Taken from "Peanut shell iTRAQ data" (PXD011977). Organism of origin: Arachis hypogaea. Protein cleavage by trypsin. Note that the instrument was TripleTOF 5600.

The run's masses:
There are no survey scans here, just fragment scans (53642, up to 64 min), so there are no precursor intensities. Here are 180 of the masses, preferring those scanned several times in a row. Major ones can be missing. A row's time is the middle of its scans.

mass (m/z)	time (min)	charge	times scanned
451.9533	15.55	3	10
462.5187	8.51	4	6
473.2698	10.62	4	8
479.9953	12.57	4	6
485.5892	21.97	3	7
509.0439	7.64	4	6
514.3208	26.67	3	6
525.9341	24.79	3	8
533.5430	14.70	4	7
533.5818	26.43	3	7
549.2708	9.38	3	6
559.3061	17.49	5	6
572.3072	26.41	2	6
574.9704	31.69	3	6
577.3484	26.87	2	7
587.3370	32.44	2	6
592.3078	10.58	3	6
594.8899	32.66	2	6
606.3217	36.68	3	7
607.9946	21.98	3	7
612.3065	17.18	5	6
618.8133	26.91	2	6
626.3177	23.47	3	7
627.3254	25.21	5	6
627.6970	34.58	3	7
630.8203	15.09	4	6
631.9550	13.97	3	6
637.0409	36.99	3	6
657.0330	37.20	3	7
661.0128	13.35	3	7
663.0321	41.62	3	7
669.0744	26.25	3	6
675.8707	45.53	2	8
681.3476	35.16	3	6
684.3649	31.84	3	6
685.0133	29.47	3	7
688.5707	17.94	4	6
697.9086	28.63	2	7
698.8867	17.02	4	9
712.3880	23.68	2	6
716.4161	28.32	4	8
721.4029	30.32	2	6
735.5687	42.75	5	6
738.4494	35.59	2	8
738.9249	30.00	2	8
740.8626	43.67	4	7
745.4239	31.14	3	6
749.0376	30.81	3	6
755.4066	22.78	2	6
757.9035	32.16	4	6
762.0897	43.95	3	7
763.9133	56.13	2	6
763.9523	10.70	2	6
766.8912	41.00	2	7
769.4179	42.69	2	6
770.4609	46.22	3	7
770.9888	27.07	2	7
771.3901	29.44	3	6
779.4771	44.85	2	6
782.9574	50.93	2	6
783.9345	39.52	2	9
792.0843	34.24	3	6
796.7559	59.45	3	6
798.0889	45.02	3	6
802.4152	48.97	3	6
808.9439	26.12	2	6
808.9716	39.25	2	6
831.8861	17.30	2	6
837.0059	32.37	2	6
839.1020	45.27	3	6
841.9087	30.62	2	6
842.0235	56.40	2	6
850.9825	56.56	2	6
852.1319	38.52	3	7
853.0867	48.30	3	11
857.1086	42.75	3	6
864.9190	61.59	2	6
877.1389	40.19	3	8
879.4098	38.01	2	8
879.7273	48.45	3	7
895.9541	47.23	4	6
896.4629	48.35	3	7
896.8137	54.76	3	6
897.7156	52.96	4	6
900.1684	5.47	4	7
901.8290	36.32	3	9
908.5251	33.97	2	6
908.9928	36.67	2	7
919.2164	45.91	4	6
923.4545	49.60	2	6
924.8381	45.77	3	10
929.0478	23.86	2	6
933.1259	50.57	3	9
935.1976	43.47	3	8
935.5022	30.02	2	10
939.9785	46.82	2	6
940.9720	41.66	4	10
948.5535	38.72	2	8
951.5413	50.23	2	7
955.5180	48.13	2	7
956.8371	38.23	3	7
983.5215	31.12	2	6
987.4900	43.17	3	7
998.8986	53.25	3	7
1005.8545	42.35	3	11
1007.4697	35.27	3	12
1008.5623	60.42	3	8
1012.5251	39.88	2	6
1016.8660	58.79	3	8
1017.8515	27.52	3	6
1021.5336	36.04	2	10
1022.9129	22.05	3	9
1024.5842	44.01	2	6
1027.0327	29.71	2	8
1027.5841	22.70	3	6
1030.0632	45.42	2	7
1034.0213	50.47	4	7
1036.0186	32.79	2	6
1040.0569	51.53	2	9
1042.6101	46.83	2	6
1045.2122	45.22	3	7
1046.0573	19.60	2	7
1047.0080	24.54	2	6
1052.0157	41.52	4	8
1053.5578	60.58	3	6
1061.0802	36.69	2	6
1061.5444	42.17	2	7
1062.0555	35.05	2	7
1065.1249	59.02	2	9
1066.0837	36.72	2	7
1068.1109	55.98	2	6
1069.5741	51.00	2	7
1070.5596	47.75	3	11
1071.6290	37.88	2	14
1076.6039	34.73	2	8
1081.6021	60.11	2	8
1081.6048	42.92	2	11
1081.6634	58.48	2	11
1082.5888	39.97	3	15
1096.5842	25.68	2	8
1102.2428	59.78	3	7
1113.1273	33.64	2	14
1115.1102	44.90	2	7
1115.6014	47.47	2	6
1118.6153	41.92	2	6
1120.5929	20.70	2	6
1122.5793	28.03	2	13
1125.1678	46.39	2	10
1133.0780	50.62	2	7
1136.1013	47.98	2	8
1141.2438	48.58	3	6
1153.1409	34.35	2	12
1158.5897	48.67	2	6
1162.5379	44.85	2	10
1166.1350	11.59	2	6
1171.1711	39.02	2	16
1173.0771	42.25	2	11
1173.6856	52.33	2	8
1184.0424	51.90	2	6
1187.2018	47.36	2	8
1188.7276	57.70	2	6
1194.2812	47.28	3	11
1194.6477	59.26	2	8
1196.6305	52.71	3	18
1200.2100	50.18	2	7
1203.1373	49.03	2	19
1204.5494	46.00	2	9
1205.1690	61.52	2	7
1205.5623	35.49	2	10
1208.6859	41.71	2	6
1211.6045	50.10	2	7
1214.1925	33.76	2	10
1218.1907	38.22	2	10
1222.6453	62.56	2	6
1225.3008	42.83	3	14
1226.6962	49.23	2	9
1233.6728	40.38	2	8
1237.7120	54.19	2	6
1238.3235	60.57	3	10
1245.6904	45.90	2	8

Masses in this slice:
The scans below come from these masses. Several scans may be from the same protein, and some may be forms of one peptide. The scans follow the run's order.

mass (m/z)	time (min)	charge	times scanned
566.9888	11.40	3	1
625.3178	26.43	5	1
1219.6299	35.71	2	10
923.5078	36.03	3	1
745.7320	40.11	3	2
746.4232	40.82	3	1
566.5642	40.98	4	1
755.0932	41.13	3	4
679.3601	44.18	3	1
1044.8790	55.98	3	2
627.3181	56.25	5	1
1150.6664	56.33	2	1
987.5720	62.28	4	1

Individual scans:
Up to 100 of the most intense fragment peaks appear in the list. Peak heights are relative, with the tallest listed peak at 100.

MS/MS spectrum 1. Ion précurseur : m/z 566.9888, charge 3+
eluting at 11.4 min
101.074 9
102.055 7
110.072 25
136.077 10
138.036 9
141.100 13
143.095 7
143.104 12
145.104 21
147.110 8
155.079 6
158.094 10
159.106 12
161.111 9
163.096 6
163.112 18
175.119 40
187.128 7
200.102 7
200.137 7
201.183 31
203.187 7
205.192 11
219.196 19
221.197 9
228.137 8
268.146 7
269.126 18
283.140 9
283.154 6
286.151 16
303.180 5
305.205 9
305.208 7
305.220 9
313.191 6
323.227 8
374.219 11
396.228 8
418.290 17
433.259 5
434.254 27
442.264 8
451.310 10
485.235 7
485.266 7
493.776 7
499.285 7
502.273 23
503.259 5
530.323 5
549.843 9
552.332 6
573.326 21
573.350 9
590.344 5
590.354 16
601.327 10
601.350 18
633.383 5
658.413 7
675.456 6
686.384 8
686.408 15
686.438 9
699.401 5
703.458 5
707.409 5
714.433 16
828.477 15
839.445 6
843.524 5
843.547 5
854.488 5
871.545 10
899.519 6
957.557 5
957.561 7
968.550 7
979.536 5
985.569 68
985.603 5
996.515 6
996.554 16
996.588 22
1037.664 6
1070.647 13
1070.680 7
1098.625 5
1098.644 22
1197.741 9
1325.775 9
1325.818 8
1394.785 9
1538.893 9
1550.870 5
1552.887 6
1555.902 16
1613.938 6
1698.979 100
Peptide candidates: {"(+304.21)-ERLPANLVQAQR": "99%"}
Protein: 6-phosphogluconate dehydrogenase, decarboxylating (Ahy_A04g017421, A0A445DAZ1)
Peak identities:
102.06,immonium E
158.09,y1-NH3
175.12,y1
283.14,int. PAN
286.15,y2-NH3
303.18,y2
374.22,y3
396.23,int. LPAN
434.25,b1
502.27,y4
549.84,b7(2+)
573.33,b2-NH3
590.35,b2
601.35,y5
633.38,y11(2+)
675.46,a3
686.41,b3-NH3
703.46,b3
714.43,y6
828.48,y7
843.55,a5
854.49,b5-NH3
871.55,b5
899.52,y8
968.55,b6-NH3
979.54,y9-NH3
985.57,b6
996.55,y9
1098.64,b7
1197.74,b8
1325.78,b9

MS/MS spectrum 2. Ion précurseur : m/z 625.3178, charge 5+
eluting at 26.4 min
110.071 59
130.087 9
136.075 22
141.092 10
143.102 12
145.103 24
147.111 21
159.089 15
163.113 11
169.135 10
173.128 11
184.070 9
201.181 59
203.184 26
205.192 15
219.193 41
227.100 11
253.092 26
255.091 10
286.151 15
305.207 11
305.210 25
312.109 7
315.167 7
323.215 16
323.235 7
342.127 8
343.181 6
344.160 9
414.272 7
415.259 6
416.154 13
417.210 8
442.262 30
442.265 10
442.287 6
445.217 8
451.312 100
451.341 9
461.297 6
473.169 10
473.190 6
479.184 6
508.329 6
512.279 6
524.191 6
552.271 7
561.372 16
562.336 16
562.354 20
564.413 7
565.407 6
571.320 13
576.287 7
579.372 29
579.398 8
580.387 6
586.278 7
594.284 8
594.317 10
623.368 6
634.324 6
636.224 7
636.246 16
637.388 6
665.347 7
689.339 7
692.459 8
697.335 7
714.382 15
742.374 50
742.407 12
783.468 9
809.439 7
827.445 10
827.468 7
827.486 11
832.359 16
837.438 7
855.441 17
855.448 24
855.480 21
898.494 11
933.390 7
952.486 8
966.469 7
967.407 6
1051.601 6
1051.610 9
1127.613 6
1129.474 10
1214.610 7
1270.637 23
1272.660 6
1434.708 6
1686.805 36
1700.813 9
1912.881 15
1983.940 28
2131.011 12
Peptide candidates: {"(+304.21)-HEGNLPVYGYHDPEAFVNSIQK(+304.21)": "99%"}
Protein: 6-phosphogluconate dehydrogenase, decarboxylating (Ahy_A04g017421, A0A445DAZ1)
Peak identities:
110.07,immonium H
136.08,immonium Y
305.21,tag ion
315.17,int. NSI
342.13,int. DPE
414.27,a1
416.15,int. YHD
417.21,int. PVYG
442.27,b1
451.31,y1
479.18,int. HDPE
562.35,y2-NH3
571.32,b2
579.37,y2
692.46,y3
714.38,a4
742.37,b4
837.44,b5-H2O
855.45,b5
1051.60,b7
1434.71,b10
1686.81,b12
1912.88,b14
1983.94,b15
2131.01,b16

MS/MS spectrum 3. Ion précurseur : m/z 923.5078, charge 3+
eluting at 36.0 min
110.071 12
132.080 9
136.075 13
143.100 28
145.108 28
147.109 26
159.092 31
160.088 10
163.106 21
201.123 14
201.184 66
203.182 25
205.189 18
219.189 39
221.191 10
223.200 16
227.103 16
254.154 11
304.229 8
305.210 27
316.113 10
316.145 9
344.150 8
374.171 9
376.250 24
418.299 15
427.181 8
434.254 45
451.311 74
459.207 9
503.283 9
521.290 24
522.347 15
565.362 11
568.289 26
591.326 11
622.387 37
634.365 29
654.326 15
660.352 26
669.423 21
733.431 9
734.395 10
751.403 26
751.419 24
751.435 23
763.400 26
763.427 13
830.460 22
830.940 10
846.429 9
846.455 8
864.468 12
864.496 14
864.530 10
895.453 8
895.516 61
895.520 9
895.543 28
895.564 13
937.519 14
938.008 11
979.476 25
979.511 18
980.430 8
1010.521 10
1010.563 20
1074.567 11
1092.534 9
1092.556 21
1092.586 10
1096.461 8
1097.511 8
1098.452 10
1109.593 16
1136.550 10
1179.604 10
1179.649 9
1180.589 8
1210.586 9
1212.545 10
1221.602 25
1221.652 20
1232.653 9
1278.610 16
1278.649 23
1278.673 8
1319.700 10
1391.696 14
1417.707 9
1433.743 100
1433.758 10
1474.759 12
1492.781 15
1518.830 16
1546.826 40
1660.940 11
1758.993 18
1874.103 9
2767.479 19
Peptide candidates: {"(+304.21)-AYDRNPNLANLLVDPEFAK(+304.21)": "99%"}
Protein: 6-phosphogluconate dehydrogenase, decarboxylating (Ahy_A04g017421, A0A445DAZ1)
Peak identities:
136.08,immonium Y
305.21,tag ion
374.17,int. PEF
376.25,b1
568.29,b7(2+)
660.35,b9(2+)
669.42,y3
830.46,b12(2+)
895.52,y5
1092.59,y7-NH3
1319.70,b9
1433.74,b10
1518.83,a11
1546.83,b11
1758.99,b13

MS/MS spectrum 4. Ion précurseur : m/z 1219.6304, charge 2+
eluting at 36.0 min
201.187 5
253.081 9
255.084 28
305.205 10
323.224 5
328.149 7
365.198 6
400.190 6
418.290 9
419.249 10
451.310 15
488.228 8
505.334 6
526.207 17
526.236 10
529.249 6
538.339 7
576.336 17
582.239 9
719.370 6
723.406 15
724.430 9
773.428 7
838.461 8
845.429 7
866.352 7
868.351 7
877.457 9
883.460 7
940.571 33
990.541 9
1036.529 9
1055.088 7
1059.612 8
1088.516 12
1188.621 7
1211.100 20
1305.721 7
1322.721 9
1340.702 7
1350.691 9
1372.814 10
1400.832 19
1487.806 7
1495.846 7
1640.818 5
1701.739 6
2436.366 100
Peptide candidates: {"(+304.21)-LSNEELHNVFAEWNK(+304.21)": "90%"}
Protein: 6-phosphogluconate dehydrogenase, decarboxylating (Ahy_A04g017421, A0A445DAZ1)
Peak identities:
418.29,b1
451.31,y1
505.33,b2
877.46,b5
990.54,b6
1322.72,b9-H2O
1340.70,b9
1487.81,b10

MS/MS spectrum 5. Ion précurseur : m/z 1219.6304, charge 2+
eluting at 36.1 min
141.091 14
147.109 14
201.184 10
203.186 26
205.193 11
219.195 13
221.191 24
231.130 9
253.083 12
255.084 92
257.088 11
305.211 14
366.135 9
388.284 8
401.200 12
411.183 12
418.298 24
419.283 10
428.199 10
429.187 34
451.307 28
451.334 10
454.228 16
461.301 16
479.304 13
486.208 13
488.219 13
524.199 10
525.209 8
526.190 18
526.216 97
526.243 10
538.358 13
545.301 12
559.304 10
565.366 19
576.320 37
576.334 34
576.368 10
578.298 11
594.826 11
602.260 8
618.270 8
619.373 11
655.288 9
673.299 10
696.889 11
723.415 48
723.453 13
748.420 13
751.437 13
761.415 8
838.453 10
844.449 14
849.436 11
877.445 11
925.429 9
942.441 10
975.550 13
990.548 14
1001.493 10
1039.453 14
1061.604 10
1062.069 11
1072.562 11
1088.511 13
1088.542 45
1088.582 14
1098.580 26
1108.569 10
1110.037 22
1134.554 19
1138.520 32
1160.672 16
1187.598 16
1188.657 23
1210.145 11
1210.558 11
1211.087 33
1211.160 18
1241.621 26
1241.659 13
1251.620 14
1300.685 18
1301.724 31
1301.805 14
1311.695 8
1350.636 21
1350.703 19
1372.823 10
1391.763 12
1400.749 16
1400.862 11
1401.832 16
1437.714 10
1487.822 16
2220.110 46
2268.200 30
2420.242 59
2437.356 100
Same precursor as scan 4 and at about the same time. Recurring here: scan 4's b1, b5 and b6.
Peptide candidates: {"(+304.21)-LSNEELHNVFAEWNK(+304.21)": "90%"}
Protein: 6-phosphogluconate dehydrogenase, decarboxylating (Ahy_A04g017421, A0A445DAZ1)
Peak identities:
305.21,tag ion
418.30,b1
565.37,y2
619.37,b3
748.42,b4
751.44,y3
844.45,b12(2+)
877.45,b5
990.55,b6
1098.58,y6
1211.16,precursor-NH3(2+)
1241.66,b8
1311.70,y8

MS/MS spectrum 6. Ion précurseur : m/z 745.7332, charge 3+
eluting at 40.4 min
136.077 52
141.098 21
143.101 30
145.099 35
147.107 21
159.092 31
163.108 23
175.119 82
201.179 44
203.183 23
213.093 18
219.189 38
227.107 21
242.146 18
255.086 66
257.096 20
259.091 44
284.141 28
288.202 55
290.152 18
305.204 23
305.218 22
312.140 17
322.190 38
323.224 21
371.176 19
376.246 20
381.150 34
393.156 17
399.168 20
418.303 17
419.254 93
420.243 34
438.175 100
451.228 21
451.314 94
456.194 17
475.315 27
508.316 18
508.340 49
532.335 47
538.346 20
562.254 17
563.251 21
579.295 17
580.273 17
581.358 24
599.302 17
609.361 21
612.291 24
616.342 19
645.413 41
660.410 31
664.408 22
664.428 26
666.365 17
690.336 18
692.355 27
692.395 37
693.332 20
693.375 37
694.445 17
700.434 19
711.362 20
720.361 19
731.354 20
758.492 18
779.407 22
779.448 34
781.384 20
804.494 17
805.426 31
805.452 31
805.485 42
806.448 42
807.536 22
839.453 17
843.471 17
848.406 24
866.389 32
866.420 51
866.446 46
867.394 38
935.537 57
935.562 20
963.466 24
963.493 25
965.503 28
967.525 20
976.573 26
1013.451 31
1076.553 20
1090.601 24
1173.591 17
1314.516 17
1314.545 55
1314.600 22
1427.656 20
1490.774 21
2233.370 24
Peptide candidates: not identified

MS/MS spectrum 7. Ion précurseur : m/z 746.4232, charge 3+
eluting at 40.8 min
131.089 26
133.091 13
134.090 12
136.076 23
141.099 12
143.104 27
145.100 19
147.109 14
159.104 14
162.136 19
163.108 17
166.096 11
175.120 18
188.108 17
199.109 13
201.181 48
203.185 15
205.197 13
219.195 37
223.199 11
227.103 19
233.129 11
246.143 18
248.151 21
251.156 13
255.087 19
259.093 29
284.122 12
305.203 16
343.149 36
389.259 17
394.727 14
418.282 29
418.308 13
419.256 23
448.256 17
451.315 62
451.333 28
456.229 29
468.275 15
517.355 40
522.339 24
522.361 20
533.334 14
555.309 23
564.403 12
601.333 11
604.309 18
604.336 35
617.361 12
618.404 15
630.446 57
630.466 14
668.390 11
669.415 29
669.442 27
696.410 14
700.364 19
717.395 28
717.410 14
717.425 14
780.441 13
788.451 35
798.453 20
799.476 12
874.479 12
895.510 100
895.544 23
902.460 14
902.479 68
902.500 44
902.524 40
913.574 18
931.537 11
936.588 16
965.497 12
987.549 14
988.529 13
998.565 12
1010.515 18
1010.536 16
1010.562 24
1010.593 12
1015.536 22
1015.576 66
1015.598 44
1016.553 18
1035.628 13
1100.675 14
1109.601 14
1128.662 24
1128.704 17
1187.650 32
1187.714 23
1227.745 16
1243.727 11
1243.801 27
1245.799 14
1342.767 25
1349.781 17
Peptide candidates: {"(+304.21)-NANLANLLVDPEFAK(+304.21)": "99%"}
Protein: a variant or close relative of 6-phosphogluconate dehydrogenase, decarboxylating (Ahy_A04g017421, A0A445DAZ1)
Peak identities:
419.26,b1
448.26,y5(2+)
451.32,y1
522.36,y2
555.31,y7(2+)
604.34,b3
668.39,y9(2+)
669.42,y3
717.43,b4
780.44,y4-H2O
788.45,b5
798.45,y4
874.48,y13(2+)
895.51,y5
902.50,b6
998.57,b7-NH3
1010.54,y6
1015.58,b7
1109.60,y7
1128.66,b8
1227.75,b9
1342.77,b10

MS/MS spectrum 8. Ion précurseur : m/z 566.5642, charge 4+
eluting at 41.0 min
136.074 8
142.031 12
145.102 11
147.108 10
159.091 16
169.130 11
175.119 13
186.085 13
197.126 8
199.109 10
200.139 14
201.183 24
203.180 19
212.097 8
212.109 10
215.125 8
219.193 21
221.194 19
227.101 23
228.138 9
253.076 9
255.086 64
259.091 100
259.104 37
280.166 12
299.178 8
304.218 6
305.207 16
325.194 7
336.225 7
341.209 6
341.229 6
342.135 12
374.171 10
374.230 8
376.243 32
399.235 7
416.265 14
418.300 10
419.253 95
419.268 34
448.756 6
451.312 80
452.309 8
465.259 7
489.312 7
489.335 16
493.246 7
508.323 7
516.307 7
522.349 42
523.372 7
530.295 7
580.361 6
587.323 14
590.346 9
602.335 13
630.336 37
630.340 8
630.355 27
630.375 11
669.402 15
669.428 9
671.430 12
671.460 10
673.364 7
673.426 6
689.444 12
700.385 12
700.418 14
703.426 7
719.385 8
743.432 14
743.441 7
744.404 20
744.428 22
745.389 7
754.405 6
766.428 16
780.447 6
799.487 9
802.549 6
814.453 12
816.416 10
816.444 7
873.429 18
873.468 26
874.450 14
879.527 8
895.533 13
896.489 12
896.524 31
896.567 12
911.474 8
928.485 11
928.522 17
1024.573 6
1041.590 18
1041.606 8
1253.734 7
Against scan 3, this peptide measures about 505.27 Da lighter. Shared peaks include scan 3's y3 and y5. Moved by the same mass: scan 3's b13 to 1253.73 (b9 here).
Peptide candidates: {"(+304.21)-NPNLANLLVDPEFAK(+304.21)": "99%"}
Protein: 6-phosphogluconate dehydrogenase, decarboxylating (Ahy_A04g017421, A0A445DAZ1)
Peak identities:
374.17,int. PEF
419.25,b1
451.31,y1
516.31,b2
522.35,y2
630.36,b3
669.43,y3
743.43,b4
780.45,y4-H2O
895.53,y5
911.47,b6-NH3
928.52,b6
1024.57,b7-NH3
1041.61,b7
1253.73,b9

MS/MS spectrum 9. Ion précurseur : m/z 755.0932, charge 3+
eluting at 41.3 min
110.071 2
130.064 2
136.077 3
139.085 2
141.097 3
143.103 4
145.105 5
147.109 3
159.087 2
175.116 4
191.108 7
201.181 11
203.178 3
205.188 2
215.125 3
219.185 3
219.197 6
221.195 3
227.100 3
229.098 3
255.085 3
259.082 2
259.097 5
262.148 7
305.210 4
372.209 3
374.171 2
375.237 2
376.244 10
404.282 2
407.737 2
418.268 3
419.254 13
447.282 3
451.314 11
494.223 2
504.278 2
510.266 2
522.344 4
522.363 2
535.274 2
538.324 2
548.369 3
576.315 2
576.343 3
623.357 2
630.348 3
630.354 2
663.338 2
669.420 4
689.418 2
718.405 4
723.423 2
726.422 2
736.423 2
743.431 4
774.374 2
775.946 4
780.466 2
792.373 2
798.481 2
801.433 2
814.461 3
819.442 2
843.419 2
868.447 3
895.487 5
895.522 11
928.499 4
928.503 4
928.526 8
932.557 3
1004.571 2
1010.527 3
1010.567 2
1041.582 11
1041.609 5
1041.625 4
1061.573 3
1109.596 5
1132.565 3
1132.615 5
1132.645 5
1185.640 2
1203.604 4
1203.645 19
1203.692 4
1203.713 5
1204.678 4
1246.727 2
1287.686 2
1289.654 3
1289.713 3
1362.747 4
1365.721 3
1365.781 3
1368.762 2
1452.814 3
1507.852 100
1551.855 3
Same neutral mass as scan 8, in a different charge state and at about the same time. The peaks in common include scan 8's b1, b3, b4, b6, b7, y1, y3 and y5.
Peptide candidates: {"(+304.21)-NPNLANLLVDPEFAK(+304.21)": "99%"}
Protein: 6-phosphogluconate dehydrogenase, decarboxylating (Ahy_A04g017421, A0A445DAZ1)
Peak identities:
305.21,tag ion
419.25,b1
451.31,y1
522.36,y2
630.35,b3
669.42,y3
726.42,b4-NH3
743.43,b4
780.47,y4-H2O
798.48,y4
814.46,b5
895.52,y5
928.53,b6
1010.53,y6
1041.61,b7
1109.60,y7
1204.68,y8-H2O
1368.76,b10
Probable second peptide in the scan: (+304.21)-AAELTTLLESR, 2+, precursor 754.43. Ions: y1 175.12, y2 262.15, b2 447.28, y4 504.28, y6 718.41, y9 1061.57, y10 1132.62

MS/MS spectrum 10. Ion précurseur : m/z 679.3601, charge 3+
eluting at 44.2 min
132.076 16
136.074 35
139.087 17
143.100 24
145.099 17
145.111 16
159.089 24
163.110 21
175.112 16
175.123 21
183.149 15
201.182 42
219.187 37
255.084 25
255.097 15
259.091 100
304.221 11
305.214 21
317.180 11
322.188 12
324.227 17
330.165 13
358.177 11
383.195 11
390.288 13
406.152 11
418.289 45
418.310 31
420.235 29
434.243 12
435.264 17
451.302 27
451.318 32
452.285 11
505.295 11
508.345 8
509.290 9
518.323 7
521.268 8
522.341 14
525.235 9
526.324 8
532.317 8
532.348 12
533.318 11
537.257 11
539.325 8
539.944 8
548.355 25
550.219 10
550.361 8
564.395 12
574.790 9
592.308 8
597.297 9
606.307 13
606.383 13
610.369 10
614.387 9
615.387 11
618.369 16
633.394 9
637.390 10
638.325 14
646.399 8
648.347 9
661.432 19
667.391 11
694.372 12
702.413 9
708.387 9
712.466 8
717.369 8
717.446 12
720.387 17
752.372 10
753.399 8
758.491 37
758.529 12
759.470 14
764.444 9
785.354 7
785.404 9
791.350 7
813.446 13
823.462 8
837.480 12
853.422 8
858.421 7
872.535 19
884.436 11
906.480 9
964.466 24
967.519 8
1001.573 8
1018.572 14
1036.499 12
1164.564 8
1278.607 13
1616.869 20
Peptide candidates: {"(+304.21)-INTSEDAENPLLLFR": "99%"}
Protein: Sec39 domain-containing protein (Ahy_A07g034167, A0A445CB55)
Peak identities:
305.21,tag ion
322.19,y2
418.29,b1
435.26,y3
532.35,b2
548.36,y4
615.39,b3-H2O
633.39,b3
661.43,y5
702.41,b4-H2O
758.49,y6
872.54,y7
1001.57,y8
1164.56,b8
1278.61,b9

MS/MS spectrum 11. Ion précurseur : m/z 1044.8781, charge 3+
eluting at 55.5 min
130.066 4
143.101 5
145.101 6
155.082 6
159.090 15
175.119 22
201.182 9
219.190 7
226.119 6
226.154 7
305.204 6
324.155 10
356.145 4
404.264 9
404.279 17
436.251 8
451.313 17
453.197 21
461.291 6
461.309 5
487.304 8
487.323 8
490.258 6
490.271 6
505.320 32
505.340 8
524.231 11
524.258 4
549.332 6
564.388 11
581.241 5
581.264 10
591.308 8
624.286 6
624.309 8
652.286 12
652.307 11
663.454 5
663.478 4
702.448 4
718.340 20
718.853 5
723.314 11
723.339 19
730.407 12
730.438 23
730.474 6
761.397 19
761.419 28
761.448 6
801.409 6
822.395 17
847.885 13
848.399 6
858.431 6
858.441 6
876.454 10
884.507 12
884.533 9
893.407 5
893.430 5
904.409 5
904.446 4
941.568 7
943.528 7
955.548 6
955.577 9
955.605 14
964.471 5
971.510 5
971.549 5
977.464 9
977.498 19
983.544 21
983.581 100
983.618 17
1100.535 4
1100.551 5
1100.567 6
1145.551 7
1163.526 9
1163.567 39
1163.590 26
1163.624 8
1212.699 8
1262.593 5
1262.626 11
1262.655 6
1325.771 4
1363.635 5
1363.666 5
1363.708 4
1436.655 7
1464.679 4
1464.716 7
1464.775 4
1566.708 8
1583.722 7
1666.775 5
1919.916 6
Peptide candidates: {"(+304.21)-MIHN(+0.98)GIEYGDMQLIAEAYDVLK(+304.21)": "90%"}
Protein: 6-phosphogluconate dehydrogenase, decarboxylating (Ahy_A04g017421, A0A445DAZ1)
Peak identities:
436.25,b1
451.31,y1
549.33,b2
652.31,b9-NH3(2+)
663.48,y3
718.34,b10(2+)
801.41,b4
847.89,b12(2+)
858.44,b5
904.45,b13(2+)
941.57,y5
943.53,a6
971.51,b6
1100.57,b7
1212.70,y8
1325.77,y9
1566.71,b11

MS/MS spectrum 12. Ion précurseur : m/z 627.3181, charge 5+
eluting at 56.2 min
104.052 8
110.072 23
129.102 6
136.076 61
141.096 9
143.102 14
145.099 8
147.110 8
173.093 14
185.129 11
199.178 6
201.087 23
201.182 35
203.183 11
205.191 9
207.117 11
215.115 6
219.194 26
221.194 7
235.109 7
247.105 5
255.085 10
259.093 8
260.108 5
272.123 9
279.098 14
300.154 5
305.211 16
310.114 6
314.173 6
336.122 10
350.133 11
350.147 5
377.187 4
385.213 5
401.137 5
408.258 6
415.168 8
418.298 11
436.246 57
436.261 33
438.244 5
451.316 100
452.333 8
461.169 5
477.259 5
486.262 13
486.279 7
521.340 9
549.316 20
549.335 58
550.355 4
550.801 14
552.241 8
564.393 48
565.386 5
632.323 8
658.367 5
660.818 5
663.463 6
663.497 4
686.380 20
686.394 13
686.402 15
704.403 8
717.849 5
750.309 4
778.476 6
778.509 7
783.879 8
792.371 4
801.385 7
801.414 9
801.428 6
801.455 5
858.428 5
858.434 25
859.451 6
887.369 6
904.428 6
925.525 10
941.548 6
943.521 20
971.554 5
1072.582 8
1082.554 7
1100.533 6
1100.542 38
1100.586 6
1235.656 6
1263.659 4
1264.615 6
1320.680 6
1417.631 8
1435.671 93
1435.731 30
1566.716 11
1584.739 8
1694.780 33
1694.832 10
Same neutral mass as scan 11, in a different charge state. Shared peaks include scan 11's b4, b5, b7, b11, b13(2+), y1, y3 and y5.
Peptide candidates: {"(+304.21)-MIHN(+0.98)GIEYGDMQLIAEAYDVLK(+304.21)": "98%"}
Protein: 6-phosphogluconate dehydrogenase, decarboxylating (Ahy_A04g017421, A0A445DAZ1)
Peak identities:
104.05,immonium M
110.07,immonium H
136.08,immonium Y
173.09,int. AE-CO
185.13,int. IA
201.09,int. AE
235.11,int. AY
272.12,int. AEA
279.10,int. YD
300.15,int. GIE
305.21,tag ion
310.11,int. HN(+0.98)G
350.13,int. EYG
408.26,a1
436.25,b1
451.32,y1
477.26,b6-H2O(2+)
486.26,b6(2+)
521.34,a2
549.34,b2
564.39,y2
632.32,b8(2+)
660.82,b9(2+)
663.46,y3
686.39,b3
778.51,y4
783.88,b11(2+)
801.43,b4
858.43,b5
904.43,b13(2+)
941.55,y5
1082.55,b7-H2O
1100.59,b7
1263.66,b8
1320.68,b9
1435.67,b10
1566.72,b11
1694.78,b12

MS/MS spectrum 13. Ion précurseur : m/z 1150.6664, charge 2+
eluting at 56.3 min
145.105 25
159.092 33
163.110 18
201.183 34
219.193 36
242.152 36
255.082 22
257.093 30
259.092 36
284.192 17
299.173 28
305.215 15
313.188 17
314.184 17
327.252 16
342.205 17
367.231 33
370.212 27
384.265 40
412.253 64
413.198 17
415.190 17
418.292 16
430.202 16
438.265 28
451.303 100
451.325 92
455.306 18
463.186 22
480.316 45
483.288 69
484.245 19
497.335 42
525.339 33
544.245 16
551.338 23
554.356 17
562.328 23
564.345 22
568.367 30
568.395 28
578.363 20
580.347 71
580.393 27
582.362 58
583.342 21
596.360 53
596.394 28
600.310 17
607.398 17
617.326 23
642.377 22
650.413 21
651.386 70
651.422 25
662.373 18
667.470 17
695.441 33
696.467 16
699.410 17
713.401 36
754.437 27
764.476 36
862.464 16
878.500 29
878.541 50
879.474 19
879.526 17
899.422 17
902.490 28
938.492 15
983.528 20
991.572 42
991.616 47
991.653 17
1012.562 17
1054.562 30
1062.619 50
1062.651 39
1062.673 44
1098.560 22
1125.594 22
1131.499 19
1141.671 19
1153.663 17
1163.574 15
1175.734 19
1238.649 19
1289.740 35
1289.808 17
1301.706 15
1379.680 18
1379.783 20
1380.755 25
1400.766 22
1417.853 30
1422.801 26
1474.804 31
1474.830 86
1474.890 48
Peptide candidates: {"IGLAGLAVMGQNLALNIAEK(+304.21)": "99%"}
Protein: a variant or close relative of 6-phosphogluconate dehydrogenase, decarboxylating (Ahy_A04g017421, A0A445DAZ1)
Peak identities:
284.19,b3
412.25,b5
451.33,y1
525.34,b6
578.36,b7-H2O
580.35,y2
651.39,y3
695.44,b8
764.48,y4
878.54,y5
991.62,y6
1062.65,y7
1125.59,b12
1141.67,precursor-H2O(2+)
1175.73,y8
1289.74,y9
1417.85,y10
1422.80,b15
1474.83,y11

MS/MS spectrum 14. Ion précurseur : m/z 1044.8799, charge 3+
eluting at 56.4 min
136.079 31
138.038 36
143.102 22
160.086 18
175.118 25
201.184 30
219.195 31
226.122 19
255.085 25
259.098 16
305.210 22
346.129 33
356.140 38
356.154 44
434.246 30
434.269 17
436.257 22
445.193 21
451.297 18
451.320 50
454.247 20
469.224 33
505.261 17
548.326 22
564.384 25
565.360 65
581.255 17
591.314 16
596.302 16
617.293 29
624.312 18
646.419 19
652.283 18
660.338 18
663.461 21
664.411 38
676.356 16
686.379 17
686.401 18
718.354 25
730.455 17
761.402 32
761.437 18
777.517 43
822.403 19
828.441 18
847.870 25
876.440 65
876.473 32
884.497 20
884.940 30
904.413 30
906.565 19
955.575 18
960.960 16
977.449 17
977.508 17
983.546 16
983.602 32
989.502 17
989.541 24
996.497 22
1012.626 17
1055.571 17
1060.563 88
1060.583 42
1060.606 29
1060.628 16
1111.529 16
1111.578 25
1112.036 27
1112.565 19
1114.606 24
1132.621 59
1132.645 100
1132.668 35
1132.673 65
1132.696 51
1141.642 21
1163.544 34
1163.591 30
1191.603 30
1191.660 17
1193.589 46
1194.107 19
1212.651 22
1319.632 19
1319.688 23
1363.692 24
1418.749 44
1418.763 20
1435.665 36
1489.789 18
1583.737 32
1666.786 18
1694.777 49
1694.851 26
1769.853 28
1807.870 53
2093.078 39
Peptide candidates: none found

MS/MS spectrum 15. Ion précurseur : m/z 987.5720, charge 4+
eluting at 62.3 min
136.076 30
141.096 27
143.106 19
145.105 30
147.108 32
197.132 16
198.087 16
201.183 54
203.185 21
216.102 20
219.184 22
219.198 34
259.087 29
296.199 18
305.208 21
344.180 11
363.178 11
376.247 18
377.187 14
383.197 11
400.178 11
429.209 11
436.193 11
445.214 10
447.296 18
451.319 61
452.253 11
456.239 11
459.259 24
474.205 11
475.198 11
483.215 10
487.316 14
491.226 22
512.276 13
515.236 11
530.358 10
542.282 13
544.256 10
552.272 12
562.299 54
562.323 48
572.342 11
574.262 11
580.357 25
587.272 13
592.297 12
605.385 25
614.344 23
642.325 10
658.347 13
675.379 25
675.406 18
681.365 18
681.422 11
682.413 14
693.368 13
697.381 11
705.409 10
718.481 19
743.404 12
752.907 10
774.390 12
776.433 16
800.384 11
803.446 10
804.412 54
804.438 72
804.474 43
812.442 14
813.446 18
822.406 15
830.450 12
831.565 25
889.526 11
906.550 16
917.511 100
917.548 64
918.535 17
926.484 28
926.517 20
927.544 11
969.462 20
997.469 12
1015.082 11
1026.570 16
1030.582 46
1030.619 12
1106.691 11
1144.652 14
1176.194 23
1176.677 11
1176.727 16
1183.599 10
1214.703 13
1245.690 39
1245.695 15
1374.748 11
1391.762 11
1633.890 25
Peptide candidates: {"(+304.21)-AADIEIINTFQLLTAK(+304.21)PVVYLVNMTEK(+304.21)": "99%"}
Protein: Obg-like ATPase 1 (Ahy_B04g069871, A0A444ZDX5)
Peak identities:
136.08,immonium Y
376.25,b1
451.32,y1
459.26,int. PVVY
491.23,int. NTFQ
562.32,b3
572.34,int. PVVYL
580.36,y2
675.41,b4
681.42,y3
804.44,b5
812.44,y4
889.53,a6
917.51,b6
926.48,y5
1030.62,b7
1144.65,b8
1176.19,b16(2+)
1245.70,b9
1374.75,b10-H2O
1633.89,b12

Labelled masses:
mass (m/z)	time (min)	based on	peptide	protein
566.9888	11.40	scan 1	(+304.21)-ERLPANLVQAQR	6-phosphogluconate dehydrogenase, decarboxylating (A0A445DAZ1)
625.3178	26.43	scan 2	(+304.21)-HEGNLPVYGYHDPEAFVNSIQK(+304.21)	6-phosphogluconate dehydrogenase, decarboxylating (A0A445DAZ1)
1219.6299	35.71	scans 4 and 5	(+304.21)-LSNEELHNVFAEWNK(+304.21)	6-phosphogluconate dehydrogenase, decarboxylating (A0A445DAZ1)
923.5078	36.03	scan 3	(+304.21)-AYDRNPNLANLLVDPEFAK(+304.21)	6-phosphogluconate dehydrogenase, decarboxylating (A0A445DAZ1)
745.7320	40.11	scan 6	unlabelled	-
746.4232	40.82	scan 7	(+304.21)-NANLANLLVDPEFAK(+304.21)	a variant or close relative of 6-phosphogluconate dehydrogenase, decarboxylating (A0A445DAZ1)
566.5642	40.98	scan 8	(+304.21)-NPNLANLLVDPEFAK(+304.21)	6-phosphogluconate dehydrogenase, decarboxylating (A0A445DAZ1)
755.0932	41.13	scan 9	(+304.21)-NPNLANLLVDPEFAK(+304.21)	6-phosphogluconate dehydrogenase, decarboxylating (A0A445DAZ1)
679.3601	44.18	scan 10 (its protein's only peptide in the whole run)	(+304.21)-INTSEDAENPLLLFR	Sec39 domain-containing protein (A0A445CB55) (rests on one peptide)
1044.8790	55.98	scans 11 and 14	(+304.21)-MIHN(+0.98)GIEYGDMQLIAEAYDVLK(+304.21)	6-phosphogluconate dehydrogenase, decarboxylating (A0A445DAZ1)
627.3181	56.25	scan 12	(+304.21)-MIHN(+0.98)GIEYGDMQLIAEAYDVLK(+304.21)	6-phosphogluconate dehydrogenase, decarboxylating (A0A445DAZ1)
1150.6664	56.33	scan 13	IGLAGLAVMGQNLALNIAEK(+304.21)	a variant or close relative of 6-phosphogluconate dehydrogenase, decarboxylating (A0A445DAZ1)
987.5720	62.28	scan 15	(+304.21)-AADIEIINTFQLLTAK(+304.21)PVVYLVNMTEK(+304.21)	Obg-like ATPase 1 (A0A444ZDX5)

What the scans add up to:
- Scans 1, 2, 3, 4, 5, 7, 8, 9, 11, 12 and 13: 8 peptides of 6-phosphogluconate dehydrogenase, decarboxylating (Ahy_A04g017421, A0A445DAZ1) or of its close relatives.